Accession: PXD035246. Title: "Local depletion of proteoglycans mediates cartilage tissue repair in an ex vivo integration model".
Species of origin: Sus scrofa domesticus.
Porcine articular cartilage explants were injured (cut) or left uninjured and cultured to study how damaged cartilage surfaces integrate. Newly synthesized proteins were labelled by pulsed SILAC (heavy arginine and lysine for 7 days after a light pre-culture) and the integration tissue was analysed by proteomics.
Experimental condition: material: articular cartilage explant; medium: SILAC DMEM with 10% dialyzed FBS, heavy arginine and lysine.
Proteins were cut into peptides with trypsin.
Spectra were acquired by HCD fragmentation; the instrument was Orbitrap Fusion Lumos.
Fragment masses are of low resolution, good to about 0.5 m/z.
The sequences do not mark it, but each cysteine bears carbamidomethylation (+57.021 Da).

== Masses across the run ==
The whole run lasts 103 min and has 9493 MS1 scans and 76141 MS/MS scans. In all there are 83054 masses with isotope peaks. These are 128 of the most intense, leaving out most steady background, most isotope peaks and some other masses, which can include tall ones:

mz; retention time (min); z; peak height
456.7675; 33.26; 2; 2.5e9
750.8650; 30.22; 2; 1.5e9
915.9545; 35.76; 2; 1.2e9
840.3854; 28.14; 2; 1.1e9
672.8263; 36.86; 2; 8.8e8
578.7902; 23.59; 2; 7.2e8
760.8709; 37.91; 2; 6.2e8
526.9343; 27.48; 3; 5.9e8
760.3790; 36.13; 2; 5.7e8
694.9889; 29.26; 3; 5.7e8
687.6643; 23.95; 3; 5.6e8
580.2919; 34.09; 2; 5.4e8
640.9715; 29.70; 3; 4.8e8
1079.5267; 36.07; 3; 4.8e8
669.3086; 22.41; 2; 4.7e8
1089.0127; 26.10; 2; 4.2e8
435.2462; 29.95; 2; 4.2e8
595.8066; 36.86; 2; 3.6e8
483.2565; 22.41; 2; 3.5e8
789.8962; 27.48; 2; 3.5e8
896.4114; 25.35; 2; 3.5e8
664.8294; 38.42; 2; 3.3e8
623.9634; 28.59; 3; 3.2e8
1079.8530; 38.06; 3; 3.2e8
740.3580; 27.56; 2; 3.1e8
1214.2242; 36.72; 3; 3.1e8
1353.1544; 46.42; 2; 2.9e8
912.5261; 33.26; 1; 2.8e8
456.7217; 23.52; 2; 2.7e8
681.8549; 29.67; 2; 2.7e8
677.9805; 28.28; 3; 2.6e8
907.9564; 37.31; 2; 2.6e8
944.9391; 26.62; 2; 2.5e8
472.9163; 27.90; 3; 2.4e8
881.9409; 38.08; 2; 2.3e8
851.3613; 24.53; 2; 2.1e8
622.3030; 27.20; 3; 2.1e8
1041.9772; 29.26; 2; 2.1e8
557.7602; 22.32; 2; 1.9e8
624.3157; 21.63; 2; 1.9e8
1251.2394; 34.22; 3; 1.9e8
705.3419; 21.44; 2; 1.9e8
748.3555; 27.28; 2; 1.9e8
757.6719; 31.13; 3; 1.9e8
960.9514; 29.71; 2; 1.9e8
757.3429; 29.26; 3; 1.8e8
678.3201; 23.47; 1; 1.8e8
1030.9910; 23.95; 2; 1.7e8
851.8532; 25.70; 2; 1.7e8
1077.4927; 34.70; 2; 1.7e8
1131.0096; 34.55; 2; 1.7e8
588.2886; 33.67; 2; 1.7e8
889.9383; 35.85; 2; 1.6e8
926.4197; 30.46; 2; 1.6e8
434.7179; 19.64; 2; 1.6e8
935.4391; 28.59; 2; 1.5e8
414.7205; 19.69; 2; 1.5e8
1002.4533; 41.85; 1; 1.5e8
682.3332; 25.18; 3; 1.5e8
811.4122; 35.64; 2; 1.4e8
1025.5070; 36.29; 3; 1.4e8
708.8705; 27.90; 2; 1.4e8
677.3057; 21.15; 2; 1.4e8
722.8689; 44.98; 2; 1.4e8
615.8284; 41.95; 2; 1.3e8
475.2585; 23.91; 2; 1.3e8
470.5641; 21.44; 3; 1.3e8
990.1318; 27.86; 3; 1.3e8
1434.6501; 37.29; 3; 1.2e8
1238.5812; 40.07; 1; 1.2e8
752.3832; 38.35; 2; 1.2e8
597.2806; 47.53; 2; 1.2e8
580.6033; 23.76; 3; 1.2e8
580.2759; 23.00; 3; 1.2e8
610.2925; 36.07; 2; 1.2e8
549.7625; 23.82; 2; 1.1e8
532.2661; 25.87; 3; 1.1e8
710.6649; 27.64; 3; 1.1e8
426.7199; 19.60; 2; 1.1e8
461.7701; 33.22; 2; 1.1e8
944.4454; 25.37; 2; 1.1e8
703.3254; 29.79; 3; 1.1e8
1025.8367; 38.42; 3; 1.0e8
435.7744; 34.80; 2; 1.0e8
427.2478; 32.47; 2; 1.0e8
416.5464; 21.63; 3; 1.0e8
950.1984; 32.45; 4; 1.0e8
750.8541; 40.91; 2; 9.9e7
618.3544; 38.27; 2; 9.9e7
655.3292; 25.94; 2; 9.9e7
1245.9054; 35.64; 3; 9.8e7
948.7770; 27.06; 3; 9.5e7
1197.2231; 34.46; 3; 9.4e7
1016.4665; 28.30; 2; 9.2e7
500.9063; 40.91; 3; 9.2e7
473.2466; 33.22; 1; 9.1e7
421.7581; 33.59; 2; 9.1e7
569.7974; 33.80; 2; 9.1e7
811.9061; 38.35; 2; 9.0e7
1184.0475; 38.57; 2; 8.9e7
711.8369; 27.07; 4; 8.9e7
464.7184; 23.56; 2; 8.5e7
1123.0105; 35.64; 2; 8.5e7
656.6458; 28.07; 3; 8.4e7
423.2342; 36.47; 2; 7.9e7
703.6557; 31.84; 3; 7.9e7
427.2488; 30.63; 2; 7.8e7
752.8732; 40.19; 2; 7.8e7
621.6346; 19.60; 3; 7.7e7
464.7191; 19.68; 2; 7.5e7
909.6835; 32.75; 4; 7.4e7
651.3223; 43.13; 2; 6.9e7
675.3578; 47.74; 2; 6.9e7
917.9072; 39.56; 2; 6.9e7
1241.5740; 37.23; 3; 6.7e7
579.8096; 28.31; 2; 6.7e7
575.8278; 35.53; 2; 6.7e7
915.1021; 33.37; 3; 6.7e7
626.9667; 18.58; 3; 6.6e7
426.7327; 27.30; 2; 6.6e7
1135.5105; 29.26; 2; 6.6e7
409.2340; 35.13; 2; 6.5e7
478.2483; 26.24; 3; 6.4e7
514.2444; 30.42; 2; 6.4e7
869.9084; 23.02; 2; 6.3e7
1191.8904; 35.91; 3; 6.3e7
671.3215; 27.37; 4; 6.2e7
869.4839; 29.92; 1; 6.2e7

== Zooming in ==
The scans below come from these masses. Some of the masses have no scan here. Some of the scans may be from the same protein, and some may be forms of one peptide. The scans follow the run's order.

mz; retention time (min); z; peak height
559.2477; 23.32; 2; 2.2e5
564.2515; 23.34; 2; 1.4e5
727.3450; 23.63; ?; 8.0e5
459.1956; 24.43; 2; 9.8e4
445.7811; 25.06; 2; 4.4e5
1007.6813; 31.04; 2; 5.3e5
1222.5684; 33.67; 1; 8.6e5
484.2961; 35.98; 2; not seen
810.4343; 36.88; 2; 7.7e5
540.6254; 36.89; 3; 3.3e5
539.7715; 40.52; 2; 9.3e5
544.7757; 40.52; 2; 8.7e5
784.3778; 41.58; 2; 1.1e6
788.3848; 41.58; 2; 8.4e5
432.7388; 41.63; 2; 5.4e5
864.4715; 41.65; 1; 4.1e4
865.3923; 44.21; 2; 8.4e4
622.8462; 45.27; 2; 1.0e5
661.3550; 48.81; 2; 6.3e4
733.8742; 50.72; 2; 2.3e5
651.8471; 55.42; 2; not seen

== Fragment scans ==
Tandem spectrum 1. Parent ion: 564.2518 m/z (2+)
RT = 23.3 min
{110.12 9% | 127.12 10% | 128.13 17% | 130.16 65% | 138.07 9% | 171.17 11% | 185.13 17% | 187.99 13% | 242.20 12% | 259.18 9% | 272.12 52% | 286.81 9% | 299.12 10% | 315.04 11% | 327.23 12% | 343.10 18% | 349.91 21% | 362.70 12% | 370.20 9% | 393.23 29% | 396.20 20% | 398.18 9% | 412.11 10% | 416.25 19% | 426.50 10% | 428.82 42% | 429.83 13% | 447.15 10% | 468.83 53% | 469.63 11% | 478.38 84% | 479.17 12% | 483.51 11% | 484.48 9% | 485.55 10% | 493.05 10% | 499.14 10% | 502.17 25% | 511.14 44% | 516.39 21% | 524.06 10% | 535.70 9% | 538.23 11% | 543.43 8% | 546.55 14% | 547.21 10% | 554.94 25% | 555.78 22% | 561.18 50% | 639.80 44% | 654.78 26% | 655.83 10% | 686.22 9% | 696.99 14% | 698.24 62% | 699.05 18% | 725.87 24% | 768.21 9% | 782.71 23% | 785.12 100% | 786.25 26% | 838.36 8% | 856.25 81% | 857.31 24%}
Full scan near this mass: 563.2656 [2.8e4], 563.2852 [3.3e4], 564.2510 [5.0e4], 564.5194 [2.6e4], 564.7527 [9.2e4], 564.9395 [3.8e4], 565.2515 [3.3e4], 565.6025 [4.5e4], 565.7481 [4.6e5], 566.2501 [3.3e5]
Proposed sequence: GDVASHNMMR[Label:13C(6)15N(4)] (firm, 99%)
Marked peaks: immonium H at 110.12, y1 at 185.13, b3 at 272.12, y2-NH3 at 299.12, a4 at 315.04, b4 at 343.10, y6++ at 393.23, b5-H2O at 412.11, y7++ at 428.82, y3 at 447.15, y8++ at 478.38, y9++ at 535.70, y4 at 561.18, y5 at 698.24, y5 isotope at 699.05, y6-NH3 at 768.21, y6 at 785.12, y6 isotope at 786.25, y7-H2O at 838.36, y7 at 856.25, y7 isotope at 857.31

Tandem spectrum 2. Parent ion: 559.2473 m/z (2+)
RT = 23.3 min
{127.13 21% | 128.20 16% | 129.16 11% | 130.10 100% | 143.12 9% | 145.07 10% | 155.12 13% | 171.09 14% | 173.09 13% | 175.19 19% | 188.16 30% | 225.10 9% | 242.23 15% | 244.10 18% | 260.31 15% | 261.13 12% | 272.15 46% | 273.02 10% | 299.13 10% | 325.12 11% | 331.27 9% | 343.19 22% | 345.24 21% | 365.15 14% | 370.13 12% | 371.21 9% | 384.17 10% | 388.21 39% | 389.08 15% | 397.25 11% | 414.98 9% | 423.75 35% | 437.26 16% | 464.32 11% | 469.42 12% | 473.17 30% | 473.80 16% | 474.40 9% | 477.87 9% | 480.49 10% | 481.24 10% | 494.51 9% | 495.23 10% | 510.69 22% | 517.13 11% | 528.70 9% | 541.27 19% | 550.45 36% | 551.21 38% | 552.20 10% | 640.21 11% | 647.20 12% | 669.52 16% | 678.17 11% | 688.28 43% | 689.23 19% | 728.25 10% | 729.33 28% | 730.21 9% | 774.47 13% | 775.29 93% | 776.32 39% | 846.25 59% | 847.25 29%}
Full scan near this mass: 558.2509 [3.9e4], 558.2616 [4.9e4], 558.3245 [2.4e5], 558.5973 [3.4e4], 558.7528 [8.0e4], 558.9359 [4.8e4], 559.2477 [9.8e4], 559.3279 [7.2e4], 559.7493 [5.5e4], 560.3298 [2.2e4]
Relative to scan 1, this peptide measures about 10.01 Da lighter. The peaks in common include that scan's b3 and b4. Shifted by that mass: scan 1's y1 to 175.19, y3 to 437.26, y4 to 551.21, y5 to 688.28, y6 to 775.29.
Proposed sequence: GDVASHNMMR (good, 95%)
Marked peaks: a2 at 145.07, b2-H2O at 155.12, b2 at 173.09, y1 at 175.19, a3 at 244.10, b3 at 272.15, b4-H2O at 325.12, b4 at 343.19, y6++ at 388.21, y7++ at 423.75, y3 at 437.26, precursor-H2O++ at 550.45, y4 at 551.21, y4 isotope at 552.20, y5 at 688.28, y5 isotope at 689.23, y6 at 775.29, y6 isotope at 776.32, y7 at 846.25, y7 isotope at 847.25

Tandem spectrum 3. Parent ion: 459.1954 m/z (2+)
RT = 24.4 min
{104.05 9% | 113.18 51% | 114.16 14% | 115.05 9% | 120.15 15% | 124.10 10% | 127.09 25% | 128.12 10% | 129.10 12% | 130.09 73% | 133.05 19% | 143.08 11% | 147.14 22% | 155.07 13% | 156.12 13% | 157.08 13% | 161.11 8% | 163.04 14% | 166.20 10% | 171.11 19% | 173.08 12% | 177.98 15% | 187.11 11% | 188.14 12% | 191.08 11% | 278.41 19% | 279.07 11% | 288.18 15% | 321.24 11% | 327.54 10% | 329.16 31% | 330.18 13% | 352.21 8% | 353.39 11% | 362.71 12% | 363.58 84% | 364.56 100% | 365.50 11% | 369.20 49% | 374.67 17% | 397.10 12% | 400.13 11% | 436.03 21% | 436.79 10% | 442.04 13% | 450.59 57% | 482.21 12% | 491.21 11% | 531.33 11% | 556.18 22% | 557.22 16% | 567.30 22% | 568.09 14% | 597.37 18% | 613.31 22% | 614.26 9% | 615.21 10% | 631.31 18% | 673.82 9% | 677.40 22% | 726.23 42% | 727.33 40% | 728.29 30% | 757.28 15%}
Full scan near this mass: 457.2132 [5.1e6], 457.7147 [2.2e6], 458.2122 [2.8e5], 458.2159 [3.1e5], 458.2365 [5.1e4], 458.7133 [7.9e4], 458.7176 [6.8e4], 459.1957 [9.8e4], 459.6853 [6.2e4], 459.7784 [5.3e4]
Proposed sequence: CCDIPSR[Label:13C(6)15N(4)] (tentative, 60%)
Marked peaks: a1 at 133.05, b2 at 321.24, y3-NH3 at 352.21, y3 at 369.20, b3 at 436.03, precursor-H2O++ at 450.59, y4 at 482.21, y5 at 597.37, y6 at 757.28

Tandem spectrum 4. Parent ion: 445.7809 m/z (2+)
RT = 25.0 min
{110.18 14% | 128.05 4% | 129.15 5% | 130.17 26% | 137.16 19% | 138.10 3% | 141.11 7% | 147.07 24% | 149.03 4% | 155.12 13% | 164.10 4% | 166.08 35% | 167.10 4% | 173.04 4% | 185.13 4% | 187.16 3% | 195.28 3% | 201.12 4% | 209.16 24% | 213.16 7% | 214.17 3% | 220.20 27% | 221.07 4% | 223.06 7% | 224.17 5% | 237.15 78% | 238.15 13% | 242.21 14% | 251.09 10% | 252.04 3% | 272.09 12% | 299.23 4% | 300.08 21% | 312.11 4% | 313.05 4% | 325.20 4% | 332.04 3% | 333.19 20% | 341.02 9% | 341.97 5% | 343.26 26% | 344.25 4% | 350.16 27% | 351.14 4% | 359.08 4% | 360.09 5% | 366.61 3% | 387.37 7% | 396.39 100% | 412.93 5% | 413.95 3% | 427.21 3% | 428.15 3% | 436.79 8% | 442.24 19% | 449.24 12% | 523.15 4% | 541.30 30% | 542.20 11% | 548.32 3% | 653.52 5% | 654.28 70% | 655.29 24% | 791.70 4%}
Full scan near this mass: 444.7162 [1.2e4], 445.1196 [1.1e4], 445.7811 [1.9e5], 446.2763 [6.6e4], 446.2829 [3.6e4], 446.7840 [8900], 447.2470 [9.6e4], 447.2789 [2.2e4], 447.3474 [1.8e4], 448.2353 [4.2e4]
Proposed sequence: VHIVVTSK[Label:13C(6)15N(2)] (firm, 99%)
Marked peaks: immonium H at 110.18, y1-H2O at 137.16, y1 at 155.12, a2 at 209.16, b2 at 237.15, y2 at 242.21, b3-NH3 at 333.19, y3 at 343.26, b3 at 350.16, b3 isotope at 351.14, y7++ at 396.39, precursor-H2O++ at 436.79, y4 at 442.24, b4 at 449.24, y5 at 541.30, y5 isotope at 542.20, b5 at 548.32, y6 at 654.28, y6 isotope at 655.29

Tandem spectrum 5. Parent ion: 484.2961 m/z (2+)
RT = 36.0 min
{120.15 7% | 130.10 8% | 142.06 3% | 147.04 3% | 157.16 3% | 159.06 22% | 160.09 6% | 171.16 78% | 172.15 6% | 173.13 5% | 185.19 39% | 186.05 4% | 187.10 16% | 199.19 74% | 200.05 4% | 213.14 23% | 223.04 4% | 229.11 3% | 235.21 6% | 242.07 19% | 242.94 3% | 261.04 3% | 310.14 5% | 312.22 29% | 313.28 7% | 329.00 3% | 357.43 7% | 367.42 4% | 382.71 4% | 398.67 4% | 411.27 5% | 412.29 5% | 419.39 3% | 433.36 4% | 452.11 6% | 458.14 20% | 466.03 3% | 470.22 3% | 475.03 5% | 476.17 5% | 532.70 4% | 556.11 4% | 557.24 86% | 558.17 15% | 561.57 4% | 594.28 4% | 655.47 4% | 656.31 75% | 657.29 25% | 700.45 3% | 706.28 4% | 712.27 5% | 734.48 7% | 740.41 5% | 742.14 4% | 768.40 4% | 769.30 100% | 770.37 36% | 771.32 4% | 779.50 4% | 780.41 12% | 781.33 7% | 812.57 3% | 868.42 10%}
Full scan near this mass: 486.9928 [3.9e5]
Proposed sequence: VLVVVTDGR[Label:13C(6)15N(4)] (firm, 99%)
Marked peaks: a2 or y1 at 185.19, b2 at 213.14, y2 at 242.07, b3 at 312.22, b4 at 411.27, y4 at 458.14, y5 at 557.24, y5 isotope at 558.17, y6 at 656.31, y6 isotope at 657.29, y8 at 868.42

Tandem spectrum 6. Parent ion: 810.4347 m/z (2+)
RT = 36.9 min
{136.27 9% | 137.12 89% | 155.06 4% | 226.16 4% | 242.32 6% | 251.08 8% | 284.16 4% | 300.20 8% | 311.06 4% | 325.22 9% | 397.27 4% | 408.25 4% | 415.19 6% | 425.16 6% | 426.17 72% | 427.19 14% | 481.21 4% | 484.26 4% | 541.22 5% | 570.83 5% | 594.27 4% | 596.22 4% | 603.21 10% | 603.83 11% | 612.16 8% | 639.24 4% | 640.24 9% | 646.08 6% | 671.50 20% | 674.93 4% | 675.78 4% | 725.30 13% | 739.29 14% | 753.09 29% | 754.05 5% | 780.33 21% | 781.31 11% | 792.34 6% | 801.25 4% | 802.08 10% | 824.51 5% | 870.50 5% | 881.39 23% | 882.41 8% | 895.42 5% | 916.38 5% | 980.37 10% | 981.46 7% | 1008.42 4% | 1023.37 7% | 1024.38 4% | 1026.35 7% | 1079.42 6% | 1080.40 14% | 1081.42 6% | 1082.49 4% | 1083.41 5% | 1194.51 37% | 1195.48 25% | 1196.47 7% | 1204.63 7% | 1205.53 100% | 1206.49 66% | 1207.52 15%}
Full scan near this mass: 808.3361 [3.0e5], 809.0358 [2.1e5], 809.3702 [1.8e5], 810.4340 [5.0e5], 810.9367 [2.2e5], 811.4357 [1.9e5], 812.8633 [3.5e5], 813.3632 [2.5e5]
Proposed sequence: DYK[Label:13C(6)15N(2)]PQVGVIADPSSK[Label:13C(6)15N(2)] (firm, 99%)
Marked peaks: y1-H2O at 137.12, y1 at 155.06, a2 at 251.08, y3-H2O at 311.06, b3 at 415.19, y4 at 426.17, y4 isotope at 427.19, a4 at 484.26, y5 at 541.22, y12++ at 603.83, b5 at 640.24, y13++ at 671.50, y7 at 725.30, b6 at 739.29, y14++ at 753.09, y8 at 824.51, y9 at 881.39, y9 isotope at 882.41, b8 at 895.42, y10 at 980.37, y10 isotope at 981.46, b9 at 1008.42, b10 at 1079.42, b11 at 1194.51, b11 isotope at 1195.48, y12 at 1205.53, y12 isotope at 1206.49

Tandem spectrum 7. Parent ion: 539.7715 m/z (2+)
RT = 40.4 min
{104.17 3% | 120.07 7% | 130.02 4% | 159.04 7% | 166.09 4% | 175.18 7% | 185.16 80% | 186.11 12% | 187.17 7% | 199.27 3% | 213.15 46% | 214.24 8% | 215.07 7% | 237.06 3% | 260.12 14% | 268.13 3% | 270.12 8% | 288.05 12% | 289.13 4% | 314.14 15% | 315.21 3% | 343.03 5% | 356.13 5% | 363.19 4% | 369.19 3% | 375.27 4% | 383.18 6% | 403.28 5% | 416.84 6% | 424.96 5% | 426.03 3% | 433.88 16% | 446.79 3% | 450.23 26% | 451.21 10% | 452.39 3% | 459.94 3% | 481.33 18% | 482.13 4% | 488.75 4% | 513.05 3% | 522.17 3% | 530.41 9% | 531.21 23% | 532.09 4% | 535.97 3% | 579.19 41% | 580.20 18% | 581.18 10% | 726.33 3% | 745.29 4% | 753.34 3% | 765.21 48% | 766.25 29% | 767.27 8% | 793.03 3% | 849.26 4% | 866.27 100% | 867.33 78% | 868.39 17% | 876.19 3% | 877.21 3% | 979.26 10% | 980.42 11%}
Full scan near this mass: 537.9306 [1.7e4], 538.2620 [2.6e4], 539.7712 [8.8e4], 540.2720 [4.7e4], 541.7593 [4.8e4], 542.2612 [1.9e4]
Proposed sequence: VLTWESGMR (firm, 99%)
Marked peaks: immonium M at 104.17, immonium W at 159.04, y1 at 175.18, a2 at 185.16, b2 at 213.15, y2-H2O at 288.05, b3 at 314.14, y3 at 363.19, y6++ at 383.18, y7++ at 433.88, y4 at 450.23, y4 isotope at 451.21, y8-H2O++ at 481.33, y5 at 579.19, y5 isotope at 580.20, a7 at 745.29, y6 at 765.21, y6 isotope at 766.25, y7-NH3 at 849.26, y7 at 866.27, y8 at 979.26

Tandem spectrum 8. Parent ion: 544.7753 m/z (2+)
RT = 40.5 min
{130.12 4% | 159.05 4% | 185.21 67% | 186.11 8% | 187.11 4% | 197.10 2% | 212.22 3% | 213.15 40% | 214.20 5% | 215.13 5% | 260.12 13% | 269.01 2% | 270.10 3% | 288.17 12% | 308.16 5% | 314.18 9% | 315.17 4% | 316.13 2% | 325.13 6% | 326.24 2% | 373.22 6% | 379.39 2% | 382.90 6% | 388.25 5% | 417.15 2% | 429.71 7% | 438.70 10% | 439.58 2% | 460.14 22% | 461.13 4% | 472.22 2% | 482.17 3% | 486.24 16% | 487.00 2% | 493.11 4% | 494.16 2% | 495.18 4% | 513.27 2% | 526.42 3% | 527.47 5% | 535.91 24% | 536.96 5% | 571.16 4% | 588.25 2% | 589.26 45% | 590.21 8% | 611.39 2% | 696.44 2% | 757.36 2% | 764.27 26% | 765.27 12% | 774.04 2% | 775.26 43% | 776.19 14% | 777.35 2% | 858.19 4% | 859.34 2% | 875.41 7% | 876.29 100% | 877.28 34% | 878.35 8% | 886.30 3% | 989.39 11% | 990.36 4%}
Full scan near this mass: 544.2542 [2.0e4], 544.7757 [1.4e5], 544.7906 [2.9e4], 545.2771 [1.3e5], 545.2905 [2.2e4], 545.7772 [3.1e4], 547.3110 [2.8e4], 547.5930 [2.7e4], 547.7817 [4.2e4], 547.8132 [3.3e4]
Relative to scan 7, the neutral mass is about 10.01 Da heavier. Recurring here: scan 7's b2 and b3. Shifted by that mass, divided by the ion's charge: that scan's y3 to 373.22, y4 to 460.14, y5 to 589.26, y6 to 775.26, y6++ to 388.25.
Proposed sequence: VLTWESGMR[Label:13C(6)15N(4)] (firm, 99%)
Marked peaks: immonium W at 159.05, y1 or a2 at 185.21, b2 at 213.15, b3 at 314.18, y3 at 373.22, y6++ at 388.25, y7++ at 438.70, y4 at 460.14, y4 isotope at 461.13, b4-H2O at 482.17, y8-H2O++ at 486.24, y8++ at 495.18, precursor-H2O++ at 535.91, y5-H2O at 571.16, y5 at 589.26, y5 isotope at 590.21, b5-H2O at 611.39, y6-H2O at 757.36, y6 at 775.26, y6 isotope at 776.19, y7 at 876.29, y7 isotope at 877.28, b8-H2O at 886.30, y8 at 989.39, y8 isotope at 990.36

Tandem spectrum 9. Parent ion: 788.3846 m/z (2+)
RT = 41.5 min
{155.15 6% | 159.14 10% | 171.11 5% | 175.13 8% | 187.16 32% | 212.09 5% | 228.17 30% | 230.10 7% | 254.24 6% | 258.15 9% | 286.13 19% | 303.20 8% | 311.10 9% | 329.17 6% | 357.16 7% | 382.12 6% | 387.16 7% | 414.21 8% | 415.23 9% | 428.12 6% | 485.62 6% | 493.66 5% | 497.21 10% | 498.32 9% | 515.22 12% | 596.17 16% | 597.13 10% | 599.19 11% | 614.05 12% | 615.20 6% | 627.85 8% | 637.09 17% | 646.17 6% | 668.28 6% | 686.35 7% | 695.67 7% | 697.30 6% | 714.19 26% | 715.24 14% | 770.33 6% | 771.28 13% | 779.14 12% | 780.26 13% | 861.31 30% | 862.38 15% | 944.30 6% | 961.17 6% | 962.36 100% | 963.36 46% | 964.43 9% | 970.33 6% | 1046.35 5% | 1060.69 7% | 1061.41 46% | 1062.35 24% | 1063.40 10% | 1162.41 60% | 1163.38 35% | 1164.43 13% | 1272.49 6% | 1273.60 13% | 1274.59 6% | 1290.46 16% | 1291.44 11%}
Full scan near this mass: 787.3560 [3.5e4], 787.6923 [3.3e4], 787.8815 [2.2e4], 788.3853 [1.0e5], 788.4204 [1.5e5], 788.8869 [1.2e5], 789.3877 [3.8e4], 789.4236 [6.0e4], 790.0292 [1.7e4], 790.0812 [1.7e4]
Proposed sequence: GEVQTVTFDTDEVK[Label:13C(6)15N(2)] (firm, 99%)
Marked peaks: y1 at 155.15, b2 at 187.16, y2 at 254.24, a3 at 258.15, b3 at 286.13, b4 at 414.21, b5-H2O at 497.21, b5 at 515.22, b6-H2O at 596.17, y5 at 599.19, y12-H2O++ at 686.35, y6 at 714.19, precursor-H2O++ at 779.14, precursor-NH3++ at 780.26, y7 at 861.31, y8-H2O at 944.30, y8 at 962.36, y8 isotope at 963.36, y9 at 1061.41, y9 isotope at 1062.35, y10 at 1162.41, y10 isotope at 1163.38, y11-H2O at 1272.49, y11 at 1290.46, y11 isotope at 1291.44

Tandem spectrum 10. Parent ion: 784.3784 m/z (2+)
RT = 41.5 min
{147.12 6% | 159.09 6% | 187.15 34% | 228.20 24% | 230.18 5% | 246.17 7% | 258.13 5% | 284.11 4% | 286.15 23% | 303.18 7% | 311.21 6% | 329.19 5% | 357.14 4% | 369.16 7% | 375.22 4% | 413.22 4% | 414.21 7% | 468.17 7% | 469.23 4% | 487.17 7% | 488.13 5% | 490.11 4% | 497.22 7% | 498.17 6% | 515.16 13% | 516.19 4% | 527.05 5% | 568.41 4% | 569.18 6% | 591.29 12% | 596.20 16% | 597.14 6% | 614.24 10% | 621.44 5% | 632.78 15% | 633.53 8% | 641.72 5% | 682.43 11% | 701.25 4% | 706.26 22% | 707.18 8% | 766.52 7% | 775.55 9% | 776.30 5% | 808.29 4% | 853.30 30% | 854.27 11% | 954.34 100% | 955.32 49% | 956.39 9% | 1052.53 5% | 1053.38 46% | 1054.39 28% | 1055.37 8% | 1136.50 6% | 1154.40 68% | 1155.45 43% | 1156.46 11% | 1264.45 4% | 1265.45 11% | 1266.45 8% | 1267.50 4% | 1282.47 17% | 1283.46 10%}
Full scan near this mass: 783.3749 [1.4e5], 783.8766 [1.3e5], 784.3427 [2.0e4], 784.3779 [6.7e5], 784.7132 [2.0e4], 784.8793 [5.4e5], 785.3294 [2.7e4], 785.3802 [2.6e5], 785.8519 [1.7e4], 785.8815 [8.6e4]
Relative to scan 9, this peptide measures about 8.01 Da lighter. Shared peaks include scan 9's b2, b3, b4 and b5. Shifted by that mass: scan 9's y1 to 147.12, y2 to 246.17, y5 to 591.29, y6 to 706.26, y7 to 853.30.
Proposed sequence: GEVQTVTFDTDEVK (firm, 99%)
Marked peaks: y1 at 147.12, a2 at 159.09, b2 at 187.15, y2 at 246.17, a3 at 258.13, b3 at 286.15, y3-H2O at 357.14, y3 at 375.22, b4 at 414.21, a5 at 487.17, y4 at 490.11, b5-H2O at 497.22, b5 at 515.16, b5 isotope at 516.19, y5 at 591.29, b6-H2O at 596.20, b6 at 614.24, y11-H2O++ at 632.78, y11++ at 641.72, y12-H2O++ at 682.43, y6 at 706.26, y6 isotope at 707.18, precursor-H2O++ at 775.55, y7 at 853.30, y7 isotope at 854.27, y8 at 954.34, y8 isotope at 955.32, y9 at 1053.38, y9 isotope at 1054.39, y10-H2O at 1136.50, y10 at 1154.40, y10 isotope at 1155.45, y11-H2O at 1264.45, y11-NH3 at 1265.45, y11-NH3 isotope at 1266.45, y11 at 1282.47, y11 isotope at 1283.46

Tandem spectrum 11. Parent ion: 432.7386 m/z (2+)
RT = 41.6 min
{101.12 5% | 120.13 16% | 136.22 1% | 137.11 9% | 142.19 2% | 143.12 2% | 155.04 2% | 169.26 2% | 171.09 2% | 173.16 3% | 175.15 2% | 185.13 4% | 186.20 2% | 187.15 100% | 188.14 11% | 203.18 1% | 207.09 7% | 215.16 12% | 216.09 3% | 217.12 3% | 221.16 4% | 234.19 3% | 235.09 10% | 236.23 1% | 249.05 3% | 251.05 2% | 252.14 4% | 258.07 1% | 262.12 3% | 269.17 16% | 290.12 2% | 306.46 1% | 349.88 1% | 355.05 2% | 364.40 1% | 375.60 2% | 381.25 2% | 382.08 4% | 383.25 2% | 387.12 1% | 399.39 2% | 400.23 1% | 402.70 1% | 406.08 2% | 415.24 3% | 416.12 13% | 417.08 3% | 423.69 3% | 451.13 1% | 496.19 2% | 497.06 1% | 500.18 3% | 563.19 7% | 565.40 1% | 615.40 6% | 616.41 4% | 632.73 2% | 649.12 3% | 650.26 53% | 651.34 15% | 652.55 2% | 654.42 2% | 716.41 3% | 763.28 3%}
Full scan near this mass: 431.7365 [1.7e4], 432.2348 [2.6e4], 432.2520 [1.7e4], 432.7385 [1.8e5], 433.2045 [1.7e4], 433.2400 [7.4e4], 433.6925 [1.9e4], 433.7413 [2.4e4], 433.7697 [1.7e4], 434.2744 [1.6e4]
Proposed sequence: TLSFFNK[Label:13C(6)15N(2)] (firm, 99%)
Marked peaks: immonium F at 120.13, y1-H2O at 137.11, y1 at 155.04, a2 at 187.15, b2 at 215.16, y2-NH3 at 252.14, y2 at 269.17, y3 at 416.12, y3 isotope at 417.08, precursor-H2O++ at 423.69, y4 at 563.19, y5 at 650.26, y5 isotope at 651.34, y6 at 763.28

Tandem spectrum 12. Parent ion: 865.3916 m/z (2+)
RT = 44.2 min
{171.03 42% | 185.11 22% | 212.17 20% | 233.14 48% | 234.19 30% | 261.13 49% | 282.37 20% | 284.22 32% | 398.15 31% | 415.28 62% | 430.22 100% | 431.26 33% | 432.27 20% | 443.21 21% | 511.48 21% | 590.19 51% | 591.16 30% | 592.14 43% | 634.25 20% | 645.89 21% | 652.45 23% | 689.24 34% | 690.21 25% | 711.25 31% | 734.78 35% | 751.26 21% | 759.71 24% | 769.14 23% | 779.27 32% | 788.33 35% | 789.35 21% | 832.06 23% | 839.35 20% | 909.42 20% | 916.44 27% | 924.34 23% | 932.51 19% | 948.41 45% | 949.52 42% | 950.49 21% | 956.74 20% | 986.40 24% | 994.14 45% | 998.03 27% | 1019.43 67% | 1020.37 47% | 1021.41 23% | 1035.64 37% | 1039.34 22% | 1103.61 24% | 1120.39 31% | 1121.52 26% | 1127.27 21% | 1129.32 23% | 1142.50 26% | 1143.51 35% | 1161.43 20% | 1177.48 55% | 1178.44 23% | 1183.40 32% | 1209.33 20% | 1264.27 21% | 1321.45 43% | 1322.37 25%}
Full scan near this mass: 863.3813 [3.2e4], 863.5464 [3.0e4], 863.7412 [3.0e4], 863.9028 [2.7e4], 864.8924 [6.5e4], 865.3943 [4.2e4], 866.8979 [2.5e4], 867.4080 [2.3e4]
Proposed sequence: EMFGSGTACVVCPVSK via the M+1 peak (firm, 99%)
Marked peaks: a2 at 233.14, b2 at 261.13, y4 at 430.22, y4 isotope at 431.26, y5 at 590.19, y6 at 689.24, y14++ at 734.78, y7 at 788.33, y7 isotope at 789.35, y8 at 948.41, y9 at 1019.43, y9 isotope at 1020.37, y10 at 1120.39, y10 isotope at 1121.52, y11 at 1177.48, y11 isotope at 1178.44, y13 at 1321.45, y13 isotope at 1322.37

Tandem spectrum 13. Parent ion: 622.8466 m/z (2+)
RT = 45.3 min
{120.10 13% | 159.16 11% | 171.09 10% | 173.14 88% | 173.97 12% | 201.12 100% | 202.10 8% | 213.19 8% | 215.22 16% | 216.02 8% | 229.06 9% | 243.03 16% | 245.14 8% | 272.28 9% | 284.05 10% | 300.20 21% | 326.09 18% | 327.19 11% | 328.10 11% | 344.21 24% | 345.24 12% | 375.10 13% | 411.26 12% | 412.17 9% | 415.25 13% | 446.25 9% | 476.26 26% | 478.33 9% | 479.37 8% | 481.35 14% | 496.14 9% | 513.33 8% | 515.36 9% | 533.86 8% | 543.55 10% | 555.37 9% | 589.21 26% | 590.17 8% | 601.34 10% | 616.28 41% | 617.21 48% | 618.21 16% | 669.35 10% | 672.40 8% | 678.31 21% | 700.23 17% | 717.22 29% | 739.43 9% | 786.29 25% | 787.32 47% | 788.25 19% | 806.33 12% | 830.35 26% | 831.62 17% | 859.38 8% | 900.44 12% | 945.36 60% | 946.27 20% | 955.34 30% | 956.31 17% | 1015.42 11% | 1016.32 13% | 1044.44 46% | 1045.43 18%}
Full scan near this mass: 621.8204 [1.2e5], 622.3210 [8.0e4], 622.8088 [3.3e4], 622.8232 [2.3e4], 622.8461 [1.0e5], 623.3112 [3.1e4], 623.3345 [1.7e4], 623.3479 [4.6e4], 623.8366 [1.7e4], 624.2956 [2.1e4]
Proposed sequence: SLVDLQLTNNK (good, 95%)
Marked peaks: a2 at 173.14, b2 at 201.12, y2-H2O at 243.03, b3 at 300.20, y3 at 375.10, b4 at 415.25, y4 at 476.26, y5 at 589.21, y5 isotope at 590.17, y6-NH3 at 700.23, y6 at 717.22, y7 at 830.35, y8 at 945.36, y8 isotope at 946.27, y9 at 1044.44, y9 isotope at 1045.43

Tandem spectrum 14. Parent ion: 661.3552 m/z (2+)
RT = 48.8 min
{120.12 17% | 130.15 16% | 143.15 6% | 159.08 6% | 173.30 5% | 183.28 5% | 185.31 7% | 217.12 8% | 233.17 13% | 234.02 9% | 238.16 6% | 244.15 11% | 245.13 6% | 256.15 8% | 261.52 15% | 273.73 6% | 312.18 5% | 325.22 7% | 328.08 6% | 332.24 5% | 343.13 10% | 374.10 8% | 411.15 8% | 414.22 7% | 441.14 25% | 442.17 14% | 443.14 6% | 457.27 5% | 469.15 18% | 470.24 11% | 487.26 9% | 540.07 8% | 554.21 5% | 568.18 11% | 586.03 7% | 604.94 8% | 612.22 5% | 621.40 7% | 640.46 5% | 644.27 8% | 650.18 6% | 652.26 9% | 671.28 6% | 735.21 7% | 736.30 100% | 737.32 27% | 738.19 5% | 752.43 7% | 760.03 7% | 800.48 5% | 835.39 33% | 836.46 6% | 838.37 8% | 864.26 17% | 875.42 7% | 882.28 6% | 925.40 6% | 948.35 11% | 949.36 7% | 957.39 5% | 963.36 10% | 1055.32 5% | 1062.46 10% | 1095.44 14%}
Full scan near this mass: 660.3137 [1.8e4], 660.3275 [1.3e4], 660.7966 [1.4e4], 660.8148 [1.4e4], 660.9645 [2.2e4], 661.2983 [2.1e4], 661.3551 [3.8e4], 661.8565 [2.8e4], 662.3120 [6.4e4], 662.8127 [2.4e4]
Proposed sequence: EPFIVPVEPER[Label:13C(6)15N(4)] (firm, 99%)
Marked peaks: immonium F at 120.12, b3 at 374.10, y3 at 411.15, b4-H2O at 469.15, b4 at 487.26, y4 at 540.07, b5-H2O at 568.18, precursor-H2O++ at 652.26, y6 at 736.30, y6 isotope at 737.32, y7 at 835.39, y7 isotope at 836.46, y8 at 948.35, y8 isotope at 949.36, y9 at 1095.44

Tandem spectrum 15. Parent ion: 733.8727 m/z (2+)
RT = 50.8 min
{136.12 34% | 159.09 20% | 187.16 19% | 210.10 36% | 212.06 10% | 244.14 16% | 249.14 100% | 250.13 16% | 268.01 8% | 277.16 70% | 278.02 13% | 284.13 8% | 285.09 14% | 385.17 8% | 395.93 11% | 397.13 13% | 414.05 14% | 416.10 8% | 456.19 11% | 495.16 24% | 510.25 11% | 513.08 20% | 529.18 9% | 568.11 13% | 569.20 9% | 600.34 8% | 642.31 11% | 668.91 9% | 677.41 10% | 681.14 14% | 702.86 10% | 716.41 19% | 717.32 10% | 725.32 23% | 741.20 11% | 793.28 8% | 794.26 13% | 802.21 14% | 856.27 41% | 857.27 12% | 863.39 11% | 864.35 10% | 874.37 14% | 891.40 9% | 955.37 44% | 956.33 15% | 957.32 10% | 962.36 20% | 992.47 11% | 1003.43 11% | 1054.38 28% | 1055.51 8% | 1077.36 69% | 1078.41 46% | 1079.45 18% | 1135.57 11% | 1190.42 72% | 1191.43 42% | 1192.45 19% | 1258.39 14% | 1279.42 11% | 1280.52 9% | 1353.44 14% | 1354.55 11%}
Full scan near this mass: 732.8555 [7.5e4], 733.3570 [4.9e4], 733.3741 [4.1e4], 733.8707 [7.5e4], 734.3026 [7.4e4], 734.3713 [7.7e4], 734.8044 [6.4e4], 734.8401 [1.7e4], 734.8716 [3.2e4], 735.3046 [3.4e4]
Proposed sequence: IYIDCYEIIEK[Label:13C(6)15N(2)] (firm, 99%)
Marked peaks: immonium Y at 136.12, a2 at 249.14, b2 at 277.16, y2 at 284.13, y3 at 397.13, y4 at 510.25, y10++ at 677.41, y6 at 802.21, y7 at 962.36, y8 at 1077.36, y8 isotope at 1078.41, y9 at 1190.42, y9 isotope at 1191.43, y10 at 1353.44, y10 isotope at 1354.55

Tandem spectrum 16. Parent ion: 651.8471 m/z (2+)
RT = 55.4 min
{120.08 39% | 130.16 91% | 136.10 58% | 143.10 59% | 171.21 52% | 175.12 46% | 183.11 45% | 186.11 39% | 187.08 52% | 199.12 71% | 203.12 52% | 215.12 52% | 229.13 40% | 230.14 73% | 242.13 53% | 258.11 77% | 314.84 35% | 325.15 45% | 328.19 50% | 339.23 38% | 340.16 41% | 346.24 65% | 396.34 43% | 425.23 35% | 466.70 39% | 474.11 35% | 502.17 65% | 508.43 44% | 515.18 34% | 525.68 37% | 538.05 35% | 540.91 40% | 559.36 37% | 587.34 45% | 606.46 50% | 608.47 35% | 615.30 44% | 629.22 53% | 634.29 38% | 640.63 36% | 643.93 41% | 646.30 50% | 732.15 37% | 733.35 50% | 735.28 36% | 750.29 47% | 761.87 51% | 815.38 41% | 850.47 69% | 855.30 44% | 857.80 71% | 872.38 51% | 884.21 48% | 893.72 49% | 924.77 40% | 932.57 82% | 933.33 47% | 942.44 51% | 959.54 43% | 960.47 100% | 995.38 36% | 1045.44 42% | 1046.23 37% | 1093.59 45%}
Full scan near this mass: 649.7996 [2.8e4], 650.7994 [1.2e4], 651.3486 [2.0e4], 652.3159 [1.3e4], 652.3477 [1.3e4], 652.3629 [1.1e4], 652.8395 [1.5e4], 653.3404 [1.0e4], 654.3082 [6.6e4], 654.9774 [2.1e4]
Proposed sequence: GKSASGAGAGAGAGKR (tentative, 50%)
Marked peaks: y1 at 175.12, b2 at 186.11, y6 or b7 at 559.36, y10 or b11 at 815.38, y11 or b12 at 872.38, y12 at 959.54

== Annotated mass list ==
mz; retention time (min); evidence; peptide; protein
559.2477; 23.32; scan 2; GDVASHNMMR; COL12A1
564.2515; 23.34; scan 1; GDVASHNMMR[Label:13C(6)15N(4)]; COL12A1
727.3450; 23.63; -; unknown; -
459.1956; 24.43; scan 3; CCDIPSR[Label:13C(6)15N(4)] (uncertain); COL12A1, if the peptide is right
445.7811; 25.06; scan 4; VHIVVTSK[Label:13C(6)15N(2)]; COL12A1
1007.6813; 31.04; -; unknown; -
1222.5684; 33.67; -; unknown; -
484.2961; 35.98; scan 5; VLVVVTDGR[Label:13C(6)15N(4)]; COL12A1
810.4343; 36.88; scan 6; DYK[Label:13C(6)15N(2)]PQVGVIADPSSK[Label:13C(6)15N(2)]; COL12A1
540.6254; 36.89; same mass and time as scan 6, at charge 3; DYK[Label:13C(6)15N(2)]PQVGVIADPSSK[Label:13C(6)15N(2)]; COL12A1
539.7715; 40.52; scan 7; VLTWESGMR; COL12A1
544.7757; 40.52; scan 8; VLTWESGMR[Label:13C(6)15N(4)]; COL12A1
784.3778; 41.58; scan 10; GEVQTVTFDTDEVK; COL12A1
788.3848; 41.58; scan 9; GEVQTVTFDTDEVK[Label:13C(6)15N(2)]; COL12A1
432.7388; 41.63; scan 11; TLSFFNK[Label:13C(6)15N(2)]; COL12A1
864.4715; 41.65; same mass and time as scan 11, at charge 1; TLSFFNK[Label:13C(6)15N(2)]; COL12A1
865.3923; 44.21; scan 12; EMFGSGTACVVCPVSK via the M+1 peak; BCAT1
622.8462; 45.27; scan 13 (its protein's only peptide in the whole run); SLVDLQLTNNK; LUM (rests on one peptide)
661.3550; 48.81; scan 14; EPFIVPVEPER[Label:13C(6)15N(4)]; COL12A1
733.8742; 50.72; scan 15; IYIDCYEIIEK[Label:13C(6)15N(2)]; COL12A1
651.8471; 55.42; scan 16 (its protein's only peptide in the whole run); GKSASGAGAGAGAGKR (only a guess); RRP9, if the peptide is right (rests on one peptide)

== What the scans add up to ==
- Scans 1, 2, 4, 5, 6, 7, 8, 9, 10, 11, 14 and 15: 9 peptides of Collagen alpha-1(XII) chain (COL12A1, A0A4X1UX90). These scans cover residues 2416-2424, 2430-2438, 2605-2626, 2630-2643, 2653-2660, 2664-2674, 2898-2907 and 3077-3087 of its 3120 residues. Scan 3 may belong here too.